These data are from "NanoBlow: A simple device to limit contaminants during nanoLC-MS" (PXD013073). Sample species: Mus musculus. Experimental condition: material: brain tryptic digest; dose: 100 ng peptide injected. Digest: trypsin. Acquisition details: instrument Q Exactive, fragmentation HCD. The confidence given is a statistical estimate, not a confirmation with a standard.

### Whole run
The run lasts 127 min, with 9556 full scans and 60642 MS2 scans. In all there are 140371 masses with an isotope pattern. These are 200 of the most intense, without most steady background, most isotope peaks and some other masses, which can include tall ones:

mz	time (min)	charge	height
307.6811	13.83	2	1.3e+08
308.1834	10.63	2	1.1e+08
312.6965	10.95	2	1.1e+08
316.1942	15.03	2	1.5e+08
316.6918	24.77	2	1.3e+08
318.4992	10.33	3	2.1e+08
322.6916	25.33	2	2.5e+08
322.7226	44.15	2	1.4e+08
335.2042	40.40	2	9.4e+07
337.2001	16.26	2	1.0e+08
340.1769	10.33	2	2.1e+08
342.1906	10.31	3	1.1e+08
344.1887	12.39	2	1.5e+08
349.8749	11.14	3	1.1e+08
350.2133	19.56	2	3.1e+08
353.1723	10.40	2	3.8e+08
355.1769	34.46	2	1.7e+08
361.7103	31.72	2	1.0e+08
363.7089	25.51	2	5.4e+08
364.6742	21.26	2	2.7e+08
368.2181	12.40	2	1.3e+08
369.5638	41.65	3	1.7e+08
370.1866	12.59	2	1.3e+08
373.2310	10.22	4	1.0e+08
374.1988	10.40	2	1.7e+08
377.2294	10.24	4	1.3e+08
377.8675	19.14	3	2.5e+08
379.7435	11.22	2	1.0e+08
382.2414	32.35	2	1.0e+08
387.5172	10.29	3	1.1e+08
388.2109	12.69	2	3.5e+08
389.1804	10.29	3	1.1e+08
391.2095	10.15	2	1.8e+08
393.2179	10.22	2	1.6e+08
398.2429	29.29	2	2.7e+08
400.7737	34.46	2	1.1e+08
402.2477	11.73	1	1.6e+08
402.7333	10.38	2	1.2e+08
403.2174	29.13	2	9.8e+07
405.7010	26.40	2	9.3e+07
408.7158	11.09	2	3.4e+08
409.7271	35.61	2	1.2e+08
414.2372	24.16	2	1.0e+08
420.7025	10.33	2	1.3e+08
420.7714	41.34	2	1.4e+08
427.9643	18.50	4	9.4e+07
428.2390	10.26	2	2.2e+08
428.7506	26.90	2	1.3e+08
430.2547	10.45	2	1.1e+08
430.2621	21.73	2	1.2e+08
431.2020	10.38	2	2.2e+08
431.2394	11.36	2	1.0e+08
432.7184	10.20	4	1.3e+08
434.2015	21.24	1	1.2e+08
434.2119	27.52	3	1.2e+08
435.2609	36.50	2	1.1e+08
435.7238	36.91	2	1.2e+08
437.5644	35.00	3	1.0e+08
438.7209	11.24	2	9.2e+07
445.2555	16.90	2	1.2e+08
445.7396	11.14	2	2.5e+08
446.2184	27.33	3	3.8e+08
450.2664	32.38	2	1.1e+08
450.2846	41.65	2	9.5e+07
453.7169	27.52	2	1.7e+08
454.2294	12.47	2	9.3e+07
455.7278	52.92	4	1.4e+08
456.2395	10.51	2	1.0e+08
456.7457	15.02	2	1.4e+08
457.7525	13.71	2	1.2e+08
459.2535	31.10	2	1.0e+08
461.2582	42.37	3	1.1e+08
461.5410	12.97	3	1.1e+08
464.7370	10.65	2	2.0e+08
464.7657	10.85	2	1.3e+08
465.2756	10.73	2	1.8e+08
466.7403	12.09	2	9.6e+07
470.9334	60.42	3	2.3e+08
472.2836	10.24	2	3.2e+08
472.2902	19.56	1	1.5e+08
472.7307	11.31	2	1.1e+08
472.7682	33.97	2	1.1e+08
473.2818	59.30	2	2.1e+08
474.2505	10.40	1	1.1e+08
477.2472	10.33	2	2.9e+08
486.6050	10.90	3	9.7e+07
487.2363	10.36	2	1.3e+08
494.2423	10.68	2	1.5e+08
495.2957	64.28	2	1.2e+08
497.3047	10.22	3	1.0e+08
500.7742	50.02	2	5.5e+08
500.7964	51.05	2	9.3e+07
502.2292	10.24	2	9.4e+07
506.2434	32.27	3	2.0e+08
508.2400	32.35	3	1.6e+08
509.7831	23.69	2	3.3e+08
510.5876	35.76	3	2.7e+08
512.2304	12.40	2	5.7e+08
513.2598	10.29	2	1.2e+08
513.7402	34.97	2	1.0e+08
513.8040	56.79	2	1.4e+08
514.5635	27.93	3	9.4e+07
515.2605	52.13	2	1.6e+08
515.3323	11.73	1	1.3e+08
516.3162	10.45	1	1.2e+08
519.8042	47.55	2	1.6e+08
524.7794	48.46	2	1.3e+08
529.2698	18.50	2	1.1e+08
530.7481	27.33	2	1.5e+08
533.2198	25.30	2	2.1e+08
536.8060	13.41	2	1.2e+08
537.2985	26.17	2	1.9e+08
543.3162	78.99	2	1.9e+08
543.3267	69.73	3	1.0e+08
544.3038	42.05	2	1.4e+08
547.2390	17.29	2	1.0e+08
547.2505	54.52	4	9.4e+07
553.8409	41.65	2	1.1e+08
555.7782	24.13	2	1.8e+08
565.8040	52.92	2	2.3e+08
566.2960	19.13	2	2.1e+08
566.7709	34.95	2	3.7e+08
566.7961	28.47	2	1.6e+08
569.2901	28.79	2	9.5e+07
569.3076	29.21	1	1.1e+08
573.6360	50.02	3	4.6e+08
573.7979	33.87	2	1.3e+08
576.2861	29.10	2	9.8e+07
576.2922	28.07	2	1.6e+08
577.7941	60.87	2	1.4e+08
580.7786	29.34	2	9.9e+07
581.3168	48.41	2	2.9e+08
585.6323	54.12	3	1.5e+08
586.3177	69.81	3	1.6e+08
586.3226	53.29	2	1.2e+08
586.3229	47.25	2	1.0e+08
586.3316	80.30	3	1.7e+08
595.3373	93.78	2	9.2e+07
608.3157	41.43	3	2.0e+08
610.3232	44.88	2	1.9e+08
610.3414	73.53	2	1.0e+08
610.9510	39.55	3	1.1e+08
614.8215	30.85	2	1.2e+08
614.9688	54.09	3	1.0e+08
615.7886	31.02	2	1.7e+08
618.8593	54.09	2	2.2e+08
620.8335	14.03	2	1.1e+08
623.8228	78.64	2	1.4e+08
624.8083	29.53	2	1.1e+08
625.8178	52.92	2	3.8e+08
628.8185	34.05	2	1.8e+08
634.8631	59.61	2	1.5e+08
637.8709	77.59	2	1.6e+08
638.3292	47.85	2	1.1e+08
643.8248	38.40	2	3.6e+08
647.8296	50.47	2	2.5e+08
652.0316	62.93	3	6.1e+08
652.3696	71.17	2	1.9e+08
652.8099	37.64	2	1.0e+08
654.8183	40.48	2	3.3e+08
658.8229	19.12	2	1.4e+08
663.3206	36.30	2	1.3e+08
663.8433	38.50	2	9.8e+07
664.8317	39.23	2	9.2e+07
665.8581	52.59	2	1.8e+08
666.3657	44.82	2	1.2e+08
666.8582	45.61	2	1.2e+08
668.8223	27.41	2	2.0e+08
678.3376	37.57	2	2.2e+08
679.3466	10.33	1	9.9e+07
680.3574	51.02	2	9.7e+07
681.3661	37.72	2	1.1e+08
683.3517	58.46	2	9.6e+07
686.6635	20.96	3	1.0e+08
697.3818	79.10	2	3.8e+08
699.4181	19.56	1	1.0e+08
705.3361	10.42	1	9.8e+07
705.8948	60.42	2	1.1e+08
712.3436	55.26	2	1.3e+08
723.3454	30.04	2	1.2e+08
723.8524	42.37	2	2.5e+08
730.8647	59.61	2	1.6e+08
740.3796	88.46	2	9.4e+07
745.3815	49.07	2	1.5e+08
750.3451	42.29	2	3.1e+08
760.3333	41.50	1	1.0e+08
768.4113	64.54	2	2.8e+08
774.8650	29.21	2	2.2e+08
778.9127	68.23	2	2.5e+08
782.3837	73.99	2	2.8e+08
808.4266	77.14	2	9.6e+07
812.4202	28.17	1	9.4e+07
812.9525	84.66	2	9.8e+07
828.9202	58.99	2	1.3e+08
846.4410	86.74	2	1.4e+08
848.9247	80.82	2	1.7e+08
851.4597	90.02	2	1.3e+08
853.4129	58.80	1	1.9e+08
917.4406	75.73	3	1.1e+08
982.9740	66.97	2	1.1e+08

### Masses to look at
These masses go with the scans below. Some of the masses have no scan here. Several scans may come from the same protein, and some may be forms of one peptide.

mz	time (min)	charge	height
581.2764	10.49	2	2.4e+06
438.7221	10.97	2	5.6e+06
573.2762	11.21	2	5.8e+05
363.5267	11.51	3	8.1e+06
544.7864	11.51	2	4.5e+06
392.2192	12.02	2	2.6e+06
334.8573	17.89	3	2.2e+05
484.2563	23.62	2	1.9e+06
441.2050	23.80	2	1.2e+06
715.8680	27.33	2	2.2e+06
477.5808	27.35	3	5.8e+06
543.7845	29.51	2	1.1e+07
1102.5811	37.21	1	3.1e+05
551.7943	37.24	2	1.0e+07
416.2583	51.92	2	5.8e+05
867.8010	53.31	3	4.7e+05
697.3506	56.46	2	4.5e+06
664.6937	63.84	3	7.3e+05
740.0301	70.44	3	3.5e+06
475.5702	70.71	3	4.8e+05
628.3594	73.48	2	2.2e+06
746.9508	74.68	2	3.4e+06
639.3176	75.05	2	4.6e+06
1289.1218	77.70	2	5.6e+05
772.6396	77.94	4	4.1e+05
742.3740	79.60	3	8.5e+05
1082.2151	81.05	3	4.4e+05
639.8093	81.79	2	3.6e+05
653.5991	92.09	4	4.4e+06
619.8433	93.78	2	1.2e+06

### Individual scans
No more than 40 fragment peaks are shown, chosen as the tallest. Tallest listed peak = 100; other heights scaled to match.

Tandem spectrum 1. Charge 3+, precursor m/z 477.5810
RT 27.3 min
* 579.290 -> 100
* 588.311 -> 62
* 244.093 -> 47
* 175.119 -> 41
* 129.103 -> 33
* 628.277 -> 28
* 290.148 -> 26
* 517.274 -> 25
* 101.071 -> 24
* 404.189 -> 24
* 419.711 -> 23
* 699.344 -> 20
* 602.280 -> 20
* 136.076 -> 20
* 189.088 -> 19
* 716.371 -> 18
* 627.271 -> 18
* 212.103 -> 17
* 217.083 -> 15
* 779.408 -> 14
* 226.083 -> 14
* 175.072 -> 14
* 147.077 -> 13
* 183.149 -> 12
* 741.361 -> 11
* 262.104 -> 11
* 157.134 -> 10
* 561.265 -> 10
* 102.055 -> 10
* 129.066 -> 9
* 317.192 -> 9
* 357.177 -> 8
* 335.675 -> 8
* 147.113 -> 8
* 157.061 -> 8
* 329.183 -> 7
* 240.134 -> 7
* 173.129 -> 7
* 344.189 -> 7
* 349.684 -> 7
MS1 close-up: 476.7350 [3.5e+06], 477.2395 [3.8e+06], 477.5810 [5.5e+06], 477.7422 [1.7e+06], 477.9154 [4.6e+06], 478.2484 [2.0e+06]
Ion assignments: 175.119 y1 +R; 290.148 y2 +D; 404.189 y3 +N; 517.274 y4 +L; 588.311 y5 +A; 716.371 y6 +Q; 217.083 b2 +SE; 602.280 b5 +KEQ; 699.344 y6-NH3; 349.684 y6-H2O^2+; 189.088 a2; 101.071 immonium Q; 102.055 immonium E
Putative peptide: SEKEQLQALNDR
ID confidence: firm, 99%

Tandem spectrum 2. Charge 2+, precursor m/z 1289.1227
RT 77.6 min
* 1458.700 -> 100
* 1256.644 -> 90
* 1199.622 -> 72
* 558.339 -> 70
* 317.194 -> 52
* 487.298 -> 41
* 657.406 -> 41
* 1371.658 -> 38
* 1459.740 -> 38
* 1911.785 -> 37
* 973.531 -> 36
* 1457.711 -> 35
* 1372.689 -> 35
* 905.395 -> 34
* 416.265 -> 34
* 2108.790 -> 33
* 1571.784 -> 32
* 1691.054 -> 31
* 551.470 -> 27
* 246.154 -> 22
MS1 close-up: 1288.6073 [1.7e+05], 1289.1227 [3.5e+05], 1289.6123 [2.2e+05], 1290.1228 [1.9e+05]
Ion assignments: 246.154 y2 +AR; 317.194 y3 +A; 416.265 y4 +V; 487.298 y5 +A; 558.339 y6 +A; 657.406 y7 +V; 973.531 y10 +GC[Carbamidomethyl]V; 1199.622 y12 +PE; 1256.644 y13 +G; 1371.658 y14 +N[Deamidated]; 1458.700 y15 +S; 1571.784 y16 +L; 905.395 b10
Putative peptide: GAASSTDSLDTLSN[Deamidated]GPEGC[Carbamidomethyl]VVAAVAAR
ID confidence: firm, 98%

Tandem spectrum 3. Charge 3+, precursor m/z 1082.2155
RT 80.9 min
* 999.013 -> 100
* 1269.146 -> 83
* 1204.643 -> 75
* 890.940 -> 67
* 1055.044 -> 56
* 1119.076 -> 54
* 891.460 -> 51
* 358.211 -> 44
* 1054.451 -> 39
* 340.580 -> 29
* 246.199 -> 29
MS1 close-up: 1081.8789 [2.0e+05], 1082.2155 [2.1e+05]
Ion assignments: 358.211 y3 +PNK; 891.460 y17^2+; 999.013 y20^2+ +GGT; 1204.643 y25^2+; 1269.146 y26^2+ +E
Putative peptide: FGEAATMEGIGAIGGTPPAFN[Deamidated]RPAPGAEFAPNK
ID confidence: tentative, 45%
Also possible: none of these (tentative, 55%)

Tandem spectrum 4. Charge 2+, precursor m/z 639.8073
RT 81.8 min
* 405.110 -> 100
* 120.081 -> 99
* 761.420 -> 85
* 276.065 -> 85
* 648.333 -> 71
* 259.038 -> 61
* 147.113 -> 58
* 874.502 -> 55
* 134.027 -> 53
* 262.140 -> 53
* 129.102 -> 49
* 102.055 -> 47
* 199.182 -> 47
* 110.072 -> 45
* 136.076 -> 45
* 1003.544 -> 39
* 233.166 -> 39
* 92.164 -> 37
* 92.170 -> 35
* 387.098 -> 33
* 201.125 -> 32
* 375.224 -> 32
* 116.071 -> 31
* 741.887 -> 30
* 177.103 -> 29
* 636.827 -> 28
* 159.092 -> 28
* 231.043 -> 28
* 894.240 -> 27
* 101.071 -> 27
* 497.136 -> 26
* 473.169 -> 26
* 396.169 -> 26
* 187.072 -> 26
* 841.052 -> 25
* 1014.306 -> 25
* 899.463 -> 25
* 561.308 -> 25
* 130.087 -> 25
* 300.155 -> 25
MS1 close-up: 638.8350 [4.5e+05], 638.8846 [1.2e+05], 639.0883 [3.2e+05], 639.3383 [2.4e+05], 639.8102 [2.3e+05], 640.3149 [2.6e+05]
Ion assignments: 147.113 y1 +K; 262.140 y2 +D; 375.224 y3 +L; 561.308 y4 +W; 648.333 y5 +S; 761.420 y6 +I; 874.502 y7 +I; 1003.544 y8 +E; 276.065 b2 +C[Carbamidomethyl]N[Deamidated]; 405.110 b3 +E; 129.102 y1-H2O; 130.087 y1-NH3; 259.038 b2-NH3; 387.098 b3-H2O; 201.125 IS internal; 102.055 immonium E; 159.092 immonium W
Putative peptide: C[Carbamidomethyl]N[Deamidated]EIISWLDK
ID confidence: firm, 99%

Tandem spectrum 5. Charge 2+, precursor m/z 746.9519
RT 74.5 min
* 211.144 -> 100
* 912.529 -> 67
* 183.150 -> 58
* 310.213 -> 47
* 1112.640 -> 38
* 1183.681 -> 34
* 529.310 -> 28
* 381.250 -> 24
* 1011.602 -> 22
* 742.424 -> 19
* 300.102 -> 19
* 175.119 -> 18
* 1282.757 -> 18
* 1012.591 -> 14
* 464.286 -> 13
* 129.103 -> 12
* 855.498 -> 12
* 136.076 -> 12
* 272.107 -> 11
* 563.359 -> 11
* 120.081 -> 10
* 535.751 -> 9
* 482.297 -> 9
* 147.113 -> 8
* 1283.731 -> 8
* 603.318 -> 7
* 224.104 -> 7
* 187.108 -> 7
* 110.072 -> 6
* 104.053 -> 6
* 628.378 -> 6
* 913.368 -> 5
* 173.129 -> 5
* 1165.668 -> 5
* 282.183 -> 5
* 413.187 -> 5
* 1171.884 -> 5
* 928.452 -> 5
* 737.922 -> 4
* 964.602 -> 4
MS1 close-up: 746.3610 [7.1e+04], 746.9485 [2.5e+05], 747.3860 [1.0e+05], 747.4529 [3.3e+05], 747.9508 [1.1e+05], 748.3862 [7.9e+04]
Ion assignments: 175.119 y1 +R; 529.310 y5; 628.378 y6 +V; 742.424 y7 +N; 855.498 y8 +L; 912.529 y9 +G; 1011.602 y10 +V; 1112.640 y11 +T; 1183.681 y12 +A; 1282.757 y13 +V; 211.144 b2 +PL; 310.213 b3 +V; 381.250 b4 +A; 482.297 b5 +T; 1165.668 y12-H2O; 464.286 b5-H2O; 563.359 b6-H2O; 183.150 a2; 187.108 SV internal
Putative peptide: PLVATVGLNVPASVR
ID confidence: firm, 99%

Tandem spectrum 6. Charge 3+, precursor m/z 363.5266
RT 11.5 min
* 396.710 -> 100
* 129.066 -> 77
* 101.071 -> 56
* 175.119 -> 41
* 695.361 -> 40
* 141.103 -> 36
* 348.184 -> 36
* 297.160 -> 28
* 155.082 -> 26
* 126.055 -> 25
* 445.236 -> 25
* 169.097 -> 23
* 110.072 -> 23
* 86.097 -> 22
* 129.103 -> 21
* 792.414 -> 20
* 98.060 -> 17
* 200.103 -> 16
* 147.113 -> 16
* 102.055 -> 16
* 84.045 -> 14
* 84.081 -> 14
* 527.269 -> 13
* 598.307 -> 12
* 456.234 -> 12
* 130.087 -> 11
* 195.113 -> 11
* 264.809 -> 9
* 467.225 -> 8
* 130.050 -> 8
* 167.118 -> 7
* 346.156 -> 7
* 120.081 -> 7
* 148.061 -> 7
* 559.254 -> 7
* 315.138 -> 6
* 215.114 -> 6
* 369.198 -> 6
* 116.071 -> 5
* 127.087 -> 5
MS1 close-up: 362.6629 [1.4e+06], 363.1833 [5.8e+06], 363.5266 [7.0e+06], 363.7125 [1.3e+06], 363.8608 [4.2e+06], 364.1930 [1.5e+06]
Ion assignments: 175.119 y1 +R; 369.198 y3 +GH; 456.234 y4 +S; 527.269 y5 +A; 598.307 y6 +A; 695.361 y7 +P; 348.184 y7^2+; 792.414 y8 +P; 396.710 y8^2+; 445.236 y9^2+ +P; 129.066 b2 +GA; 200.103 b3 +A; 297.160 b4 +P; 101.071 a2; 141.103 AP-CO internal; 167.118 PP-CO internal; 169.097 AP internal; 195.113 PP internal; 110.072 immonium H
Putative peptide: GAAPPPAASGHR
ID confidence: firm, 99%

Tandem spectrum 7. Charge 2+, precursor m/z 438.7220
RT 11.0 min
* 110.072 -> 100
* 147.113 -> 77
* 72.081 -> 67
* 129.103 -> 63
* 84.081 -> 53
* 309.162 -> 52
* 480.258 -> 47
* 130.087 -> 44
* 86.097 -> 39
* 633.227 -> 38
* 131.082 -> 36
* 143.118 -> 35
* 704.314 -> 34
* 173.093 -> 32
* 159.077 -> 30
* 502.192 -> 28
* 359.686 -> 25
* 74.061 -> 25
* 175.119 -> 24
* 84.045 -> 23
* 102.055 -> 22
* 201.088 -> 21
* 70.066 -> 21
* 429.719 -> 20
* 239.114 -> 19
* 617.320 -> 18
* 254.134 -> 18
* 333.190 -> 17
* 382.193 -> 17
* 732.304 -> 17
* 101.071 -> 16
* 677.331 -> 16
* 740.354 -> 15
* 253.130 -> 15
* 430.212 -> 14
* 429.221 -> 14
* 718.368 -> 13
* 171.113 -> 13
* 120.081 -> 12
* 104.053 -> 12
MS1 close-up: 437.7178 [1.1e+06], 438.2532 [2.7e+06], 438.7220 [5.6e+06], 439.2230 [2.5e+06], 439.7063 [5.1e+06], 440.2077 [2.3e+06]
Ion assignments: 175.119 y1 +R; 333.190 y3 +TG; 480.258 y4 +F; 617.320 y5 +H; 309.162 y5^2+; 718.368 y6 +T; 359.686 y6^2+; 159.077 b2 +SA; 131.082 a2; 429.719 precursor-H2O^2+; 430.212 precursor-NH3^2+; 74.061 immonium T; 110.072 immonium H; 120.081 immonium F
Putative peptide: SATHFTGR
ID confidence: firm, 99%

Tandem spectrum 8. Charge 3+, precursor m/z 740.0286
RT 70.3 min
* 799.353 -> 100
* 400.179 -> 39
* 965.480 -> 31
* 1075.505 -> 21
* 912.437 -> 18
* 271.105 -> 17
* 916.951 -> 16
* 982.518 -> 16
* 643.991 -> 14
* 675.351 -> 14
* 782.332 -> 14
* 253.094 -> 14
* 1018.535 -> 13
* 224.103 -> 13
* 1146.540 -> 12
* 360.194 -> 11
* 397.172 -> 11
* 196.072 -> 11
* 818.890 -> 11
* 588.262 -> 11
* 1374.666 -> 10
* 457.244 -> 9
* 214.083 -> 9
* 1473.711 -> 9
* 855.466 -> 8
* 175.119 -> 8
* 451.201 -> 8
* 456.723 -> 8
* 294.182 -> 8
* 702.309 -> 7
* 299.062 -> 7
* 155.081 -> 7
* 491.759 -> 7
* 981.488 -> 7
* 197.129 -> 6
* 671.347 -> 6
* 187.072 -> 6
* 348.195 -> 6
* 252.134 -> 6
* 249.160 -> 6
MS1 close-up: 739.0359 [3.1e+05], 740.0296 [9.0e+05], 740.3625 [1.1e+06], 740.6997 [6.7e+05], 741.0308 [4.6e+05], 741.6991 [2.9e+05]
Ion assignments: 451.201 y4; 588.262 y5 +H; 702.309 y6 +N; 799.353 y7 +P; 400.179 y7^2+; 912.437 y8 +I; 456.723 y8^2+; 1075.505 y9 +Y; 1146.540 y10 +A; 1374.666 y12 +DL; 1473.711 y13 +V; 818.890 y14^2+ +Y; 916.951 y16^2+ +PV; 965.480 y17^2+ +P; 782.332 y7-NH3; 214.083 b3-H2O; 271.105 b4-H2O; 155.081 GP internal; 197.129 PV internal; 252.134 GPP internal; 294.182 PPV internal; 348.195 LAY internal; 360.194 PVY internal; 457.244 PPVY internal
Putative peptide: GSSGPPVYVDLAYIPNHC[Carbamidomethyl]SGK
ID confidence: firm, 99%

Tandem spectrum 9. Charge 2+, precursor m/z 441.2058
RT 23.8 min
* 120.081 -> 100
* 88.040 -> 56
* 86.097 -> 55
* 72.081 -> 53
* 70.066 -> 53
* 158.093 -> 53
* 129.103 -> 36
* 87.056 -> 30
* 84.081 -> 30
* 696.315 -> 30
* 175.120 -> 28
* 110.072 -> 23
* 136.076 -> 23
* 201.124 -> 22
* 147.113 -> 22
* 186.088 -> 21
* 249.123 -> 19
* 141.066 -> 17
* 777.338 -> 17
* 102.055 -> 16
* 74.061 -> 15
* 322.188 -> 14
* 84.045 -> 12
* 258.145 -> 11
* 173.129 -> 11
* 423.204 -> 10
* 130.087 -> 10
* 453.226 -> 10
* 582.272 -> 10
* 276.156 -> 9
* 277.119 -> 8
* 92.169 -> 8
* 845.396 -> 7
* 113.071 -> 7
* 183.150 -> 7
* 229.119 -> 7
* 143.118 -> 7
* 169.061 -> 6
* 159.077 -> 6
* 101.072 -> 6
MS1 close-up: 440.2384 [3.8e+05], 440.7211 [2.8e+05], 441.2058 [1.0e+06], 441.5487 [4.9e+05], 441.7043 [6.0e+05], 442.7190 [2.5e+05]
Ion assignments: 175.120 y1 +R; 322.188 y2 +F; 453.226 y3 +M; 582.272 y4 +E; 696.315 y5 +N; 186.088 b2 +NA; 169.061 b2-NH3; 87.056 a1; 158.093 a2; 84.045 immonium E-H2O; 102.055 immonium E; 120.081 immonium F
Putative peptide: NANEMFR
ID confidence: firm, 99%

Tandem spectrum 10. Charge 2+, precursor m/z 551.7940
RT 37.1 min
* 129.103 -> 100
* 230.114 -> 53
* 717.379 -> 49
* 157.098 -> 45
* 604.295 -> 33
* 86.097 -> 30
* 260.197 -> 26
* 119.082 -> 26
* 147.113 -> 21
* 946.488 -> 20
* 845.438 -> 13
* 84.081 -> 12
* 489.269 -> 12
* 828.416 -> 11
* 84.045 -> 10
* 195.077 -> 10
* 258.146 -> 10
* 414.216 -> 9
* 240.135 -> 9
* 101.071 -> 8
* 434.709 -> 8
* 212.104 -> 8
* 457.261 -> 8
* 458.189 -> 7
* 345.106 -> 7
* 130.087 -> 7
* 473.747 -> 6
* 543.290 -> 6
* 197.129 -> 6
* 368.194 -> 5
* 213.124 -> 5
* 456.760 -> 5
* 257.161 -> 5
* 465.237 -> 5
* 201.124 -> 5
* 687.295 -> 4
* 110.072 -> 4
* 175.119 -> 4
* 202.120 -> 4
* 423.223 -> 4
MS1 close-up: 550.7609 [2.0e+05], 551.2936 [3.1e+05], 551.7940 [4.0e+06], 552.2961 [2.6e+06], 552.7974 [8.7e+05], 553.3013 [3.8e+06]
Ion assignments: 147.113 y1 +K; 260.197 y2 +L; 489.269 y4 +ND; 604.295 y5 +D; 717.379 y6 +I; 845.438 y7 +Q; 423.223 y7^2+; 946.488 y8 +T; 473.747 y8^2+; 157.098 b2 +GV; 258.146 b3 +T; 130.087 y1-NH3; 828.416 y7-NH3; 414.216 y7-H2O^2+; 465.237 y8-NH3^2+; 240.135 b3-H2O; 368.194 b4-H2O; 129.103 a2; 201.124 VT internal; 202.120 TQ-CO internal; 212.104 TQ-H2O internal; 230.114 TQ internal; 345.106 DND internal; 458.189 IDND internal; 84.045 immonium Q-NH3; 84.081 immonium K-NH3; 86.097 immonium L/I; 101.071 immonium Q
Putative peptide: GVTQIDNDLK
ID confidence: firm, 99%

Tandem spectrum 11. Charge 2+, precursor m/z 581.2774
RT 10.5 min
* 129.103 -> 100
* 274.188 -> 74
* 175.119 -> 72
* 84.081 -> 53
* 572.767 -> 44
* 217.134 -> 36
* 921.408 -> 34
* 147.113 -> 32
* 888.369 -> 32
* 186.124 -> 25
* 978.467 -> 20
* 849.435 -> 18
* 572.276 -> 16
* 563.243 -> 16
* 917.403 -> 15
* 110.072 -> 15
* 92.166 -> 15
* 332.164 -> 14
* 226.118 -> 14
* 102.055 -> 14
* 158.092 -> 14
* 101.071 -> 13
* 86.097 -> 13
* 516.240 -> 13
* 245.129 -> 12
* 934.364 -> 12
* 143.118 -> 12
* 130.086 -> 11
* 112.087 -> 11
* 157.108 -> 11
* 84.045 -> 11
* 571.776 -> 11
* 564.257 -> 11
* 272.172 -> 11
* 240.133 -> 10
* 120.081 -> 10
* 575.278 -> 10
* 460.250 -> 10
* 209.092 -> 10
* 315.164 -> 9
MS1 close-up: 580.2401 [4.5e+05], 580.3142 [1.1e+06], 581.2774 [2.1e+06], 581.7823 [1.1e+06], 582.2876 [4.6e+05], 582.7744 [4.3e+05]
Ion assignments: 175.119 y1 +R; 274.188 y2 +V; 460.250 y4 +GE; 888.369 b8; 157.108 y1-H2O; 158.092 y1-NH3; 572.276 precursor-H2O^2+; 572.767 precursor-NH3^2+; 84.045 immonium E-H2O; 102.055 immonium E; 112.087 immonium R-NH3
Putative peptide: RSEAEEGEVR
ID confidence: good, 90%

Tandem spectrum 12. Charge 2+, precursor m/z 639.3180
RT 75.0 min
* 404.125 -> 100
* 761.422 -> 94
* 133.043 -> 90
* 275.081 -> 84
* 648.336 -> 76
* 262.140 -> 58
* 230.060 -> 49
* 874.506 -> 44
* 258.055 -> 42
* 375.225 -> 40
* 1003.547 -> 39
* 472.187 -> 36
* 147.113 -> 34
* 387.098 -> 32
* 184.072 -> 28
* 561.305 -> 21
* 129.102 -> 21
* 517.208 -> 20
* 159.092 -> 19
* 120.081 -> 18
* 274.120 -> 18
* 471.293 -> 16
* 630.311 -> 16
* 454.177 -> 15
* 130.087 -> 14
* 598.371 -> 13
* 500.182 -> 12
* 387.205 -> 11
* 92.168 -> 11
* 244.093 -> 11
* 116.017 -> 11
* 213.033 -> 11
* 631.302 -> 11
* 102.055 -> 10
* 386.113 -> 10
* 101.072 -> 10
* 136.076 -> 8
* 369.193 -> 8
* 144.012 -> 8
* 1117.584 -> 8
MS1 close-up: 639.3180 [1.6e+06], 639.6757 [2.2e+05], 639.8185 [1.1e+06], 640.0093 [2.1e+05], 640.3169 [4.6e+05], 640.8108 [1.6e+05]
Against scan 4, the neutral mass is about 0.98 Da lighter. Recurring here: that scan's y1, y2, y3, y4, y5, y6, y7 and y8. Shifted by that mass: that scan's b2 to 275.081, b3 to 404.125.
Ion assignments: 147.113 y1 +K; 262.140 y2 +D; 375.225 y3 +L; 561.305 y4 +W; 648.336 y5 +S; 761.422 y6 +I; 874.506 y7 +I; 1003.547 y8 +E; 1117.584 y9 +N; 275.081 b2 +C[Carbamidomethyl]N; 404.125 b3 +E; 517.208 b4 +I; 129.102 y1-H2O; 130.087 y1-NH3; 258.055 b2-NH3; 386.113 b3-H2O; 387.098 b3-NH3; 500.182 b4-NH3; 133.043 a1; 630.311 precursor-H2O^2+; 244.093 NE internal; 274.120 SW internal; 369.193 ISW-H2O internal; 387.205 ISW internal; 102.055 immonium E; 159.092 immonium W
Putative peptide: C[Carbamidomethyl]NEIISWLDK
ID confidence: firm, 99%

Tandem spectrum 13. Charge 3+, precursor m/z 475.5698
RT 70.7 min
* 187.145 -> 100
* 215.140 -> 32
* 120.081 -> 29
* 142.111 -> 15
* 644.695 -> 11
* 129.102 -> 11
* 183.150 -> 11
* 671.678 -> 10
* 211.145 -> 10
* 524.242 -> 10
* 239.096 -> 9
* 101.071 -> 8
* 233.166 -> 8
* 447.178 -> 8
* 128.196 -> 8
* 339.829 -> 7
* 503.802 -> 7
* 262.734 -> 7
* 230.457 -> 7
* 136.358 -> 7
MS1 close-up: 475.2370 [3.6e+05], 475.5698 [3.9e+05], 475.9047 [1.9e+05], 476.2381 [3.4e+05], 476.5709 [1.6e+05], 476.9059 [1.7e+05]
Ion assignments: no ion series assigned
Putative peptide: no reliable match

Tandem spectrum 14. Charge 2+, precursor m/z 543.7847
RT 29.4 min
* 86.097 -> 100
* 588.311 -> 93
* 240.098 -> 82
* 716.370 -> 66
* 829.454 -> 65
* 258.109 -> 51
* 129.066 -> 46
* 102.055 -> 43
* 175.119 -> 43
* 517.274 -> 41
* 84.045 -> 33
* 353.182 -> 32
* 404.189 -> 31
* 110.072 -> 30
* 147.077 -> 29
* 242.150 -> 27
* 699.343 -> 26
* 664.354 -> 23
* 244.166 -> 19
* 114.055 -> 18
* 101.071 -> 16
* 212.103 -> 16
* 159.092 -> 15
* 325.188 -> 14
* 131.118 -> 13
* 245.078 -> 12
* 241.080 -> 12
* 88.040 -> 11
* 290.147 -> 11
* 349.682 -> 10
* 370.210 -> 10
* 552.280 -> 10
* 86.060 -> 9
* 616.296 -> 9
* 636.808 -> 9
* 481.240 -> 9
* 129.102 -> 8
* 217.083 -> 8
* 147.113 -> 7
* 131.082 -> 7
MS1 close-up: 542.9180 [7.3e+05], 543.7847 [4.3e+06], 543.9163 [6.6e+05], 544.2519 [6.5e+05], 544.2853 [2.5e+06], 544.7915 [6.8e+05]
Against scan 1, the neutral mass is about 344.17 Da lighter. The peaks in common include that scan's y1, y2, y3, y4, y5 and y6. Moved by the same mass: that scan's b5 to 258.109 (b2 here).
Ion assignments: 175.119 y1 +R; 290.147 y2 +D; 404.189 y3 +N; 517.274 y4 +L; 588.311 y5 +A; 716.370 y6 +Q; 829.454 y7 +L; 258.109 b2 +EQ; 699.343 y6-NH3; 349.682 y6-H2O^2+; 240.098 b2-H2O; 241.080 b2-NH3; 353.182 b3-H2O; 481.240 b4-H2O; 552.280 b5-H2O; 102.055 a1; 242.150 QL internal; 370.210 QLQ internal; 84.045 immonium E-H2O; 86.097 immonium L/I; 88.040 immonium D; 101.071 immonium Q
Putative peptide: EQLQALNDR
ID confidence: firm, 99%

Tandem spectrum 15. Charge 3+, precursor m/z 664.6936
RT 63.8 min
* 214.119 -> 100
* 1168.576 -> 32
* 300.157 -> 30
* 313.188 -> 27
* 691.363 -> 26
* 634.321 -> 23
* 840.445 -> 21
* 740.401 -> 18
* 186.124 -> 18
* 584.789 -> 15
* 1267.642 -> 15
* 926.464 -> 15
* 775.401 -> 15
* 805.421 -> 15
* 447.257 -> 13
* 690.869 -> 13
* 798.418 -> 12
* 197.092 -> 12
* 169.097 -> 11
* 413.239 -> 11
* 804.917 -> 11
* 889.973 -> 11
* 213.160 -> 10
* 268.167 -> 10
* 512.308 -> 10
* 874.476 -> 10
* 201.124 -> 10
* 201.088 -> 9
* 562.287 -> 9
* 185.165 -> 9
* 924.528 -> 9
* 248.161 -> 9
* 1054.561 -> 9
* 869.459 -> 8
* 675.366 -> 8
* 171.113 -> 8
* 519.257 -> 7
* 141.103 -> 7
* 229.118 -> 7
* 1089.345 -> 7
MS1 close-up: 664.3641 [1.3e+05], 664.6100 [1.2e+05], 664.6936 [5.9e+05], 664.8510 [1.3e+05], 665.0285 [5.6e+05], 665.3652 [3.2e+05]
Ion assignments: 248.161 y2 +TK; 447.257 y4 +AQ; 562.287 y5 +D; 798.418 y7 +HV; 869.459 y8 +A; 926.464 y9 +G; 1168.576 y11 +NQ; 584.789 y11^2+; 1267.642 y12 +V; 634.321 y12^2+; 690.869 y13^2+ +L; 740.401 y14^2+ +V; 804.917 y15^2+ +E; 840.445 y16^2+ +A; 889.973 y17^2+ +V; 214.119 b2 +VN; 313.188 b3 +V; 519.257 y10-NH3^2+; 197.092 b2-NH3; 186.124 a2; 171.113 VA internal; 185.165 VL-CO internal; 201.088 AE internal; 201.124 EV-CO internal; 213.160 VL internal; 229.118 EV internal; 300.157 VAE internal; 413.239 AEVL internal; 805.421 y15^2+ iso1
Putative peptide: VNVAEVLVNQGAHVDAQTK
ID confidence: firm, 99%

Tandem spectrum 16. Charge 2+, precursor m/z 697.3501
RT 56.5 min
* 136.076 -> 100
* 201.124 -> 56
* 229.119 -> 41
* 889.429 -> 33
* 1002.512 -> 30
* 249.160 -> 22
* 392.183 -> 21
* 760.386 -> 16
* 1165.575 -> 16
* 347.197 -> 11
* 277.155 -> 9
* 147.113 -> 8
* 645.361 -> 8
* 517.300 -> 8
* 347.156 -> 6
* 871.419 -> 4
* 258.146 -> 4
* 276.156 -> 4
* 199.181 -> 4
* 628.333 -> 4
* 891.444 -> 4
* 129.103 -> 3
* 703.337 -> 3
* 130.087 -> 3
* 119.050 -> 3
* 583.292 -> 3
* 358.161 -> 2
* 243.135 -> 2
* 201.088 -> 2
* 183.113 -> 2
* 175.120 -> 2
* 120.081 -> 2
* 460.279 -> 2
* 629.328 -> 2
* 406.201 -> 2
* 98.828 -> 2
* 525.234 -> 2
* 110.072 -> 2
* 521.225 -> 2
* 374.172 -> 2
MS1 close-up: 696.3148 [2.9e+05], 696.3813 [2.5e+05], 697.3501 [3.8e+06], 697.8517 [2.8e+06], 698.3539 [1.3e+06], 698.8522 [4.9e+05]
Ion assignments: 147.113 y1 +K; 276.156 y2 +E; 347.197 y3 +A; 460.279 y4 +L; 517.300 y5 +G; 645.361 y6 +Q; 760.386 y7 +D; 889.429 y8 +E; 1002.512 y9 +L; 1165.575 y10 +Y; 583.292 y10^2+; 229.119 b2 +DL; 392.183 b3 +Y; 129.103 y1-H2O; 130.087 y1-NH3; 258.146 y2-H2O; 628.333 y6-NH3; 871.419 y8-H2O; 374.172 b3-H2O; 201.124 a2; 201.088 AE internal; 243.135 LE internal; 249.160 LY-CO internal; 277.155 LY internal; 358.161 LED internal; 406.201 YLE internal; 521.225 YLED internal; 136.076 immonium Y
Putative peptide: DLYLEDQGLAEK
ID confidence: firm, 99%

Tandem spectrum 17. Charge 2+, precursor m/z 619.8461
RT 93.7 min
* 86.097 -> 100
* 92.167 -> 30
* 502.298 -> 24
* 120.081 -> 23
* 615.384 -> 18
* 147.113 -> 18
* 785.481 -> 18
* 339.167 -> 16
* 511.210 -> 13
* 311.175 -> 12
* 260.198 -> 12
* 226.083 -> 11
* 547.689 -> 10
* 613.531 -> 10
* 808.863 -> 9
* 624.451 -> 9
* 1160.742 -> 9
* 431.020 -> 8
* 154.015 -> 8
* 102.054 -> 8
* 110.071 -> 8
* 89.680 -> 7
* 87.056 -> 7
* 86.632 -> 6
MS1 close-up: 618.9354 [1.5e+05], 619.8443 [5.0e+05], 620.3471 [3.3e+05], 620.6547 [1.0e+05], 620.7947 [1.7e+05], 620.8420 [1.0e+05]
Ion assignments: 147.113 y1 +K; 260.198 y2 +L; 502.298 y4 +NQ; 615.384 y5 +L; 785.481 y7 +GL; 226.083 b2 +[Gln->pyro-Glu]-QN; 339.167 b3 +L; 511.210 b5 +DG; 311.175 a3; 86.097 immonium L/I; 87.056 immonium N
Putative peptide: [Gln->pyro-Glu]-QNLDGLLNQLK
ID confidence: firm, 99%

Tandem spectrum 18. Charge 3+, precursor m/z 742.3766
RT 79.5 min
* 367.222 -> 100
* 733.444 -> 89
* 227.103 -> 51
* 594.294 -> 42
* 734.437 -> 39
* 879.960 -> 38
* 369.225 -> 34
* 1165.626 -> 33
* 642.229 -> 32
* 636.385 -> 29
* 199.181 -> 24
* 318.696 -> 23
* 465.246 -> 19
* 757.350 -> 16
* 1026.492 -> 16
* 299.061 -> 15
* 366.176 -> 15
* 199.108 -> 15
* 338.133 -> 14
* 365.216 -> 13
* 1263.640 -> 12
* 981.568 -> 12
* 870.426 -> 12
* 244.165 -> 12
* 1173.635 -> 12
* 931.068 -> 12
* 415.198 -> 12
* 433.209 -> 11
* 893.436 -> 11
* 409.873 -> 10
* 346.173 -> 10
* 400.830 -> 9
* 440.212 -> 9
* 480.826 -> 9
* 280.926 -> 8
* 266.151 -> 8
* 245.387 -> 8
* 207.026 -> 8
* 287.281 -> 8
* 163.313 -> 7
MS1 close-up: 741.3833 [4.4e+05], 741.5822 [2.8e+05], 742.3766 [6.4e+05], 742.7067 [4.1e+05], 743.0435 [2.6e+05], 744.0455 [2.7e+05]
Ion assignments: 369.225 y3 +PPR; 636.385 y6 +PAV; 318.696 y6^2+; 733.444 y7 +P; 367.222 y7^2+; 981.568 y9 +FT; 1165.626 y11 +PS; 879.960 y17^2+; 338.133 b3 +[Gln->pyro-Glu]-QEP; 199.108 TP internal; 227.103 EP internal; 266.151 PPA internal; 366.176 PGPN internal; 433.209 PSFT internal; 440.212 PNVE internal; 465.246 PGPNV internal; 594.294 PGPNVE internal
Putative peptide: [Gln->pyro-Glu]-QEPEPGPNVEPSFTPPAVPPR
ID confidence: good, 90%

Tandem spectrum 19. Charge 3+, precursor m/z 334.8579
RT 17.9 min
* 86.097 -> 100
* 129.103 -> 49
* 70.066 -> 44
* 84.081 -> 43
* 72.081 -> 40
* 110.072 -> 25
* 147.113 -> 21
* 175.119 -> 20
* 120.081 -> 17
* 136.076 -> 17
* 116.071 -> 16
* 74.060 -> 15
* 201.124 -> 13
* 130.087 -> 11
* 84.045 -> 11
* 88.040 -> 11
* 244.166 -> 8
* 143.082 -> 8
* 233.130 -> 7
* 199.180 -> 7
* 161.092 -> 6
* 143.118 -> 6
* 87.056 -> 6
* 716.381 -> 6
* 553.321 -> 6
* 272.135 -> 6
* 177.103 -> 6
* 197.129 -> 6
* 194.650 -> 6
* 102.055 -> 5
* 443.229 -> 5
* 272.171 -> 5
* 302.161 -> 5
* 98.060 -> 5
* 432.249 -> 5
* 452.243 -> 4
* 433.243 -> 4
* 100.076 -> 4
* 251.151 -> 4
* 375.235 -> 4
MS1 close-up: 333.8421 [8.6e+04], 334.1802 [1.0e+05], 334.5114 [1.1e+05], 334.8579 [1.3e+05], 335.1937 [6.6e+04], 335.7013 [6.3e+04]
Ion assignments: no ion series assigned
Putative peptide: no reliable match

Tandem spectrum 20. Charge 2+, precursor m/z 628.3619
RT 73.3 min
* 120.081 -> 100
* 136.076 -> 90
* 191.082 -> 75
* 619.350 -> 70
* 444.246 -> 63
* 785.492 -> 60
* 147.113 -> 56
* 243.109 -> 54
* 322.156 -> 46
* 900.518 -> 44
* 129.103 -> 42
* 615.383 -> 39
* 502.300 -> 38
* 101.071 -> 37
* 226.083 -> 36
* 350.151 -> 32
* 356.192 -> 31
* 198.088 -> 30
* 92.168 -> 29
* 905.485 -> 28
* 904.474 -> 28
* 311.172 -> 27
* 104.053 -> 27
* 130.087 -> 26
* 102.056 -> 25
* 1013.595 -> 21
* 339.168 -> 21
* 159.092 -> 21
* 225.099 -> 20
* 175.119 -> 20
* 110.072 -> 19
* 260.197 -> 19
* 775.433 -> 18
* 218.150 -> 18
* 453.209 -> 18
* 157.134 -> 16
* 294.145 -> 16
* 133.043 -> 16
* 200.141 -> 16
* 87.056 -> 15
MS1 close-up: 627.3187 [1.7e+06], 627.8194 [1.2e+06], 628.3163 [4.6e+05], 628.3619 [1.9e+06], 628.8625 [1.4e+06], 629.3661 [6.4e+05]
Compared with scan 17, this peptide measures about 17.03 Da heavier. The peaks in common include scan 17's y1, y2, y4, y5 and y7. Shifted by that mass: that scan's b2 to 243.109, b3 to 356.192.
Ion assignments: 147.113 y1 +K; 260.197 y2 +L; 502.300 y4 +NQ; 615.383 y5 +L; 785.492 y7 +GL; 900.518 y8 +D; 1013.595 y9 +L; 243.109 b2 +QN; 356.192 b3 +L; 129.103 y1-H2O; 130.087 y1-NH3; 225.099 b2-H2O; 226.083 b2-NH3; 339.168 b3-NH3; 453.209 b4-H2O; 101.071 a1; 619.350 precursor-H2O^2+; 87.056 immonium N
Putative peptide: QNLDGLLNQLK
ID confidence: firm, 99%

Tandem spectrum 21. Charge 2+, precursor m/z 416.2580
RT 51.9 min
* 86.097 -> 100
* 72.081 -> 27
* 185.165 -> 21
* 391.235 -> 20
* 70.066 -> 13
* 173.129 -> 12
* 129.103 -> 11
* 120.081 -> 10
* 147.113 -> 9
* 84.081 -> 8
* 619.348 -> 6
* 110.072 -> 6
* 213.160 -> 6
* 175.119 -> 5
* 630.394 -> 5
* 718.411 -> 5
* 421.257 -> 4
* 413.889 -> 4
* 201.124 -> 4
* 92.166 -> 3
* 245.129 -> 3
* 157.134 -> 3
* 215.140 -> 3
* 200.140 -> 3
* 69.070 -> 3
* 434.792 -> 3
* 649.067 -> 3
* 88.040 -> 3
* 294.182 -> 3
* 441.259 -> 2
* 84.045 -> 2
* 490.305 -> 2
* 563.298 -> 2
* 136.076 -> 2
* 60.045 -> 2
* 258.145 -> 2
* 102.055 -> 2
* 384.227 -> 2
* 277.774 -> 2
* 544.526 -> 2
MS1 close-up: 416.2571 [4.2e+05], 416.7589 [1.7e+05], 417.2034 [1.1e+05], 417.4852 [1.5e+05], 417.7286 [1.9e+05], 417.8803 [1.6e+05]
Ion assignments: 147.113 y1 +K; 294.182 y2 +F; 391.235 y3 +P; 490.305 y4 +V; 619.348 y5 +E; 718.411 y6 +V; 213.160 b2 +IV; 129.103 y1-H2O; 185.165 a2; 245.129 PF internal; 70.066 immonium P; 72.081 immonium V; 84.045 immonium E-H2O; 84.081 immonium K-NH3; 86.097 immonium L/I; 102.055 immonium E; 120.081 immonium F
Putative peptide: IVEVPFK
ID confidence: firm, 99%

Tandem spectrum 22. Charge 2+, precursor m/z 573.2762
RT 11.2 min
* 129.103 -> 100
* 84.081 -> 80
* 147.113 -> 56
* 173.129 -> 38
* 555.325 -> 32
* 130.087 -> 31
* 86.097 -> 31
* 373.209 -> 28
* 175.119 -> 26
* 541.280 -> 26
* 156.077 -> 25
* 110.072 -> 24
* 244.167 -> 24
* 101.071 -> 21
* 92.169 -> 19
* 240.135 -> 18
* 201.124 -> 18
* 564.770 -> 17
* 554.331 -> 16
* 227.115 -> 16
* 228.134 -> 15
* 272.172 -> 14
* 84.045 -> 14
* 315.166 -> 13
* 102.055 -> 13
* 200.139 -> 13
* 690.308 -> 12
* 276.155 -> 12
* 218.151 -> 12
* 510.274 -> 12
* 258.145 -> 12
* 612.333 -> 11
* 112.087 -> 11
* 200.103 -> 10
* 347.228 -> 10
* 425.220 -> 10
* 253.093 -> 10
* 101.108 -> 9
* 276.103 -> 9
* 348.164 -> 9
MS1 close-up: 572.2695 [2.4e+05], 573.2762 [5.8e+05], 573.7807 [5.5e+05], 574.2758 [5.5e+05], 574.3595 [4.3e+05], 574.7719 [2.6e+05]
Ion assignments: 147.113 y1 +K; 276.155 y2 +E; 373.209 y3 +P; 612.333 y6 +PAA; 258.145 b2 +KE; 129.103 y1-H2O; 130.087 y1-NH3; 240.135 b2-H2O; 101.108 a1; 541.280 precursor-CH4SO^2+; 564.770 precursor-NH3^2+; 84.045 immonium E-H2O; 84.081 immonium K-NH3; 102.055 immonium E
Putative peptide: KEEM[Oxidation]PAAPEK
ID confidence: good, 90%

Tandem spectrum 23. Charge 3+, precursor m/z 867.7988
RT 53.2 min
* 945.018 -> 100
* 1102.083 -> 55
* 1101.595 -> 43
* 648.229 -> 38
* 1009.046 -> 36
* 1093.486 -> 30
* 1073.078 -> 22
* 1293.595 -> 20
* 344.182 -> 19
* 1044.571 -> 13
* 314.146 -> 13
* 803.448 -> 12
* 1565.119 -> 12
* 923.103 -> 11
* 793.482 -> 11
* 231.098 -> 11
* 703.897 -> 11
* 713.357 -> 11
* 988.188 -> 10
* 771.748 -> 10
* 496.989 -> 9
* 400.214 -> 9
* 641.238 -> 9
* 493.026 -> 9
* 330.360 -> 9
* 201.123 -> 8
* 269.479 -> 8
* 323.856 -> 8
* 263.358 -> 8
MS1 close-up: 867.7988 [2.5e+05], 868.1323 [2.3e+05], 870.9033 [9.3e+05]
Ion assignments: no ion series assigned
Putative peptide: no confident match

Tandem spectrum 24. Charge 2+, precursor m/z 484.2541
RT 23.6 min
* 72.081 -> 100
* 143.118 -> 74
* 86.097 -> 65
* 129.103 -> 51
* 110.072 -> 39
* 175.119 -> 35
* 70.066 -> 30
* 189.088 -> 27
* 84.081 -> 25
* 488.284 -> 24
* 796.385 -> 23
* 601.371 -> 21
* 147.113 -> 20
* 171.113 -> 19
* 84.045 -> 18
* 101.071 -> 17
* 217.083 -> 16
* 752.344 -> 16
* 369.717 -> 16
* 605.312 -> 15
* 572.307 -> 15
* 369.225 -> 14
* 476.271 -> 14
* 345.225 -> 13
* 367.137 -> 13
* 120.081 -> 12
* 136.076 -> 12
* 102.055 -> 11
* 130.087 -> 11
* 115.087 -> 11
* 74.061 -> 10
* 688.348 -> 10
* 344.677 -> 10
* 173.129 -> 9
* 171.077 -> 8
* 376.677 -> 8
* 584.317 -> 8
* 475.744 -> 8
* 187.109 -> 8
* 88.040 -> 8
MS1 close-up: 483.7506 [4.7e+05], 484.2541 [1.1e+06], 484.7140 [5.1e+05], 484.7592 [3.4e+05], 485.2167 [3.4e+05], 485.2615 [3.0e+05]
Ion assignments: 175.119 y1 +R; 488.284 y4 +AIE; 601.371 y5 +L; 369.717 y6^2+ +H; 367.137 b3 +DNH; 88.040 a1; 475.744 precursor-NH3^2+; 84.045 immonium E-H2O; 86.097 immonium L/I; 102.055 immonium E; 110.072 immonium H
Putative peptide: DNHLAIER
ID confidence: firm, 99%

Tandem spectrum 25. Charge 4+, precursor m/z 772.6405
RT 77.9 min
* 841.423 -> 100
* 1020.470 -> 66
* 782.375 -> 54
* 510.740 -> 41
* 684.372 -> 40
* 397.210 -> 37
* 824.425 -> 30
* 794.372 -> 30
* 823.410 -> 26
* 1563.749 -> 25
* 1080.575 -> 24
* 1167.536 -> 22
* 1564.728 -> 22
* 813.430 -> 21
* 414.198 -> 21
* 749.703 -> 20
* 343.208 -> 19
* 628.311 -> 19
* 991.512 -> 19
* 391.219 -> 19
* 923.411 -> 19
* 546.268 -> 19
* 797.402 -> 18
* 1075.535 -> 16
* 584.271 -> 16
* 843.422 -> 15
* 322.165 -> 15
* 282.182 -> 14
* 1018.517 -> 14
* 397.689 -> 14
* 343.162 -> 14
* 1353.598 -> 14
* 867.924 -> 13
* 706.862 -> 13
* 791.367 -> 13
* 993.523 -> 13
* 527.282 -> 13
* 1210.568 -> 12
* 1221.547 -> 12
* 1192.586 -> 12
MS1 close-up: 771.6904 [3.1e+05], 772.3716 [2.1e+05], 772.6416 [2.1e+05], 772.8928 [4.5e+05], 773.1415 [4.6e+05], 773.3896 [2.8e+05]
Ion assignments: 343.208 y3 +PAR; 794.372 y7; 397.689 y7^2+; 923.411 y8 +E; 1020.470 y9 +P; 510.740 y9^2+; 1167.536 y10 +F; 584.271 y10^2+; 1353.598 y12 +AD; 1563.749 y14 +PI; 782.375 y14^2+; 1075.535 y20^2+; 749.703 y21^3+ +P; 546.268 b4; 322.165 b5^2+ +P; 841.423 b7 +PT; 628.311 b11^2+; 823.410 b7-H2O; 1018.517 b9-NH3; 813.430 a7; 282.182 PIA internal; 397.210 PIAD internal
Putative peptide: YREPPPTPPGYVGIPIADFPEGPC[Carbamidomethyl]HPAR
ID confidence: good, 90%

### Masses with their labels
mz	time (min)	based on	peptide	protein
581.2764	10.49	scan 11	RSEAEEGEVR	Epb41l1
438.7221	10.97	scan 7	SATHFTGR	Naxe
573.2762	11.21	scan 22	KEEM[Oxidation]PAAPEK	Nefh
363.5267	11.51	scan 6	GAAPPPAASGHR	Map1a
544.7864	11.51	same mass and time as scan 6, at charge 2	GAAPPPAASGHR	Map1a
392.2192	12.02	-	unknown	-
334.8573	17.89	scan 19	unknown	-
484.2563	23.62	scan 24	DNHLAIER	Epb41l1
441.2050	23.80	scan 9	NANEMFR	Dync1h1
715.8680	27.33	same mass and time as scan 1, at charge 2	SEKEQLQALNDR	Nefh
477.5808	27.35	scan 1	SEKEQLQALNDR	Nefh
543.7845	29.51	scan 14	EQLQALNDR	Nefh
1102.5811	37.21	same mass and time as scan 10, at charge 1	GVTQIDNDLK	Atp6v1c1
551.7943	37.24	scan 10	GVTQIDNDLK	Atp6v1c1
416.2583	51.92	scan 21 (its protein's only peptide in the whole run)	IVEVPFK	Gmpr2 (rests on one peptide)
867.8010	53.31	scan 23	unknown	-
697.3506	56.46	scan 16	DLYLEDQGLAEK	Map1a
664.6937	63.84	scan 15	VNVAEVLVNQGAHVDAQTK	Ank3
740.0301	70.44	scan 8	GSSGPPVYVDLAYIPNHC[Carbamidomethyl]SGK	Map1a
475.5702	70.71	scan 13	unknown	-
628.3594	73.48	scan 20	QNLDGLLNQLK	Dync1h1
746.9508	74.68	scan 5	PLVATVGLNVPASVR	Uqcrfs1
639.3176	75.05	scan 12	C[Carbamidomethyl]NEIISWLDK	Hspa8
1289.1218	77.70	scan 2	GAASSTDSLDTLSN[Deamidated]GPEGC[Carbamidomethyl]VVAAVAAR	Nefh
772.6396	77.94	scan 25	YREPPPTPPGYVGIPIADFPEGPC[Carbamidomethyl]HPAR	Rapgef2
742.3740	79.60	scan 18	[Gln->pyro-Glu]-QEPEPGPNVEPSFTPPAVPPR	Map1a
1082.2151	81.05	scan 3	FGEAATMEGIGAIGGTPPAFN[Deamidated]RPAPGAEFAPNK (only a guess)	Nono (or a close relative), if the peptide is right
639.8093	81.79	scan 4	C[Carbamidomethyl]N[Deamidated]EIISWLDK	Hspa8
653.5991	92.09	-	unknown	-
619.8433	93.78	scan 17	[Gln->pyro-Glu]-QNLDGLLNQLK	Dync1h1

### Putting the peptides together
- Scans 1, 2, 14 and 22: 4 peptides of Neurofilament heavy polypeptide (Nefh, P19246). These scans cover residues 67-105 and 1011-1020 of its 1090 residues.
- Scans 6, 8, 16 and 18: 4 peptides of Microtubule-associated protein 1A (Map1a, Q9QYR6). These scans cover residues 510-521, 1419-1430, 2018-2038 and 2658-2678 of its 2776 residues.
- Scans 9, 17 and 20: 2 peptides of Cytoplasmic dynein 1 heavy chain 1 (Dync1h1, Q9JHU4). These scans cover residues 575-581 and 1359-1369 of its 4644 residues.
- Scans 11 and 24: 2 peptides of Erythrocyte membrane protein band 4.1 like 1 (Epb41l1, E9PV14). These scans cover residues 464-473 and 1273-1280 of its 1556 residues.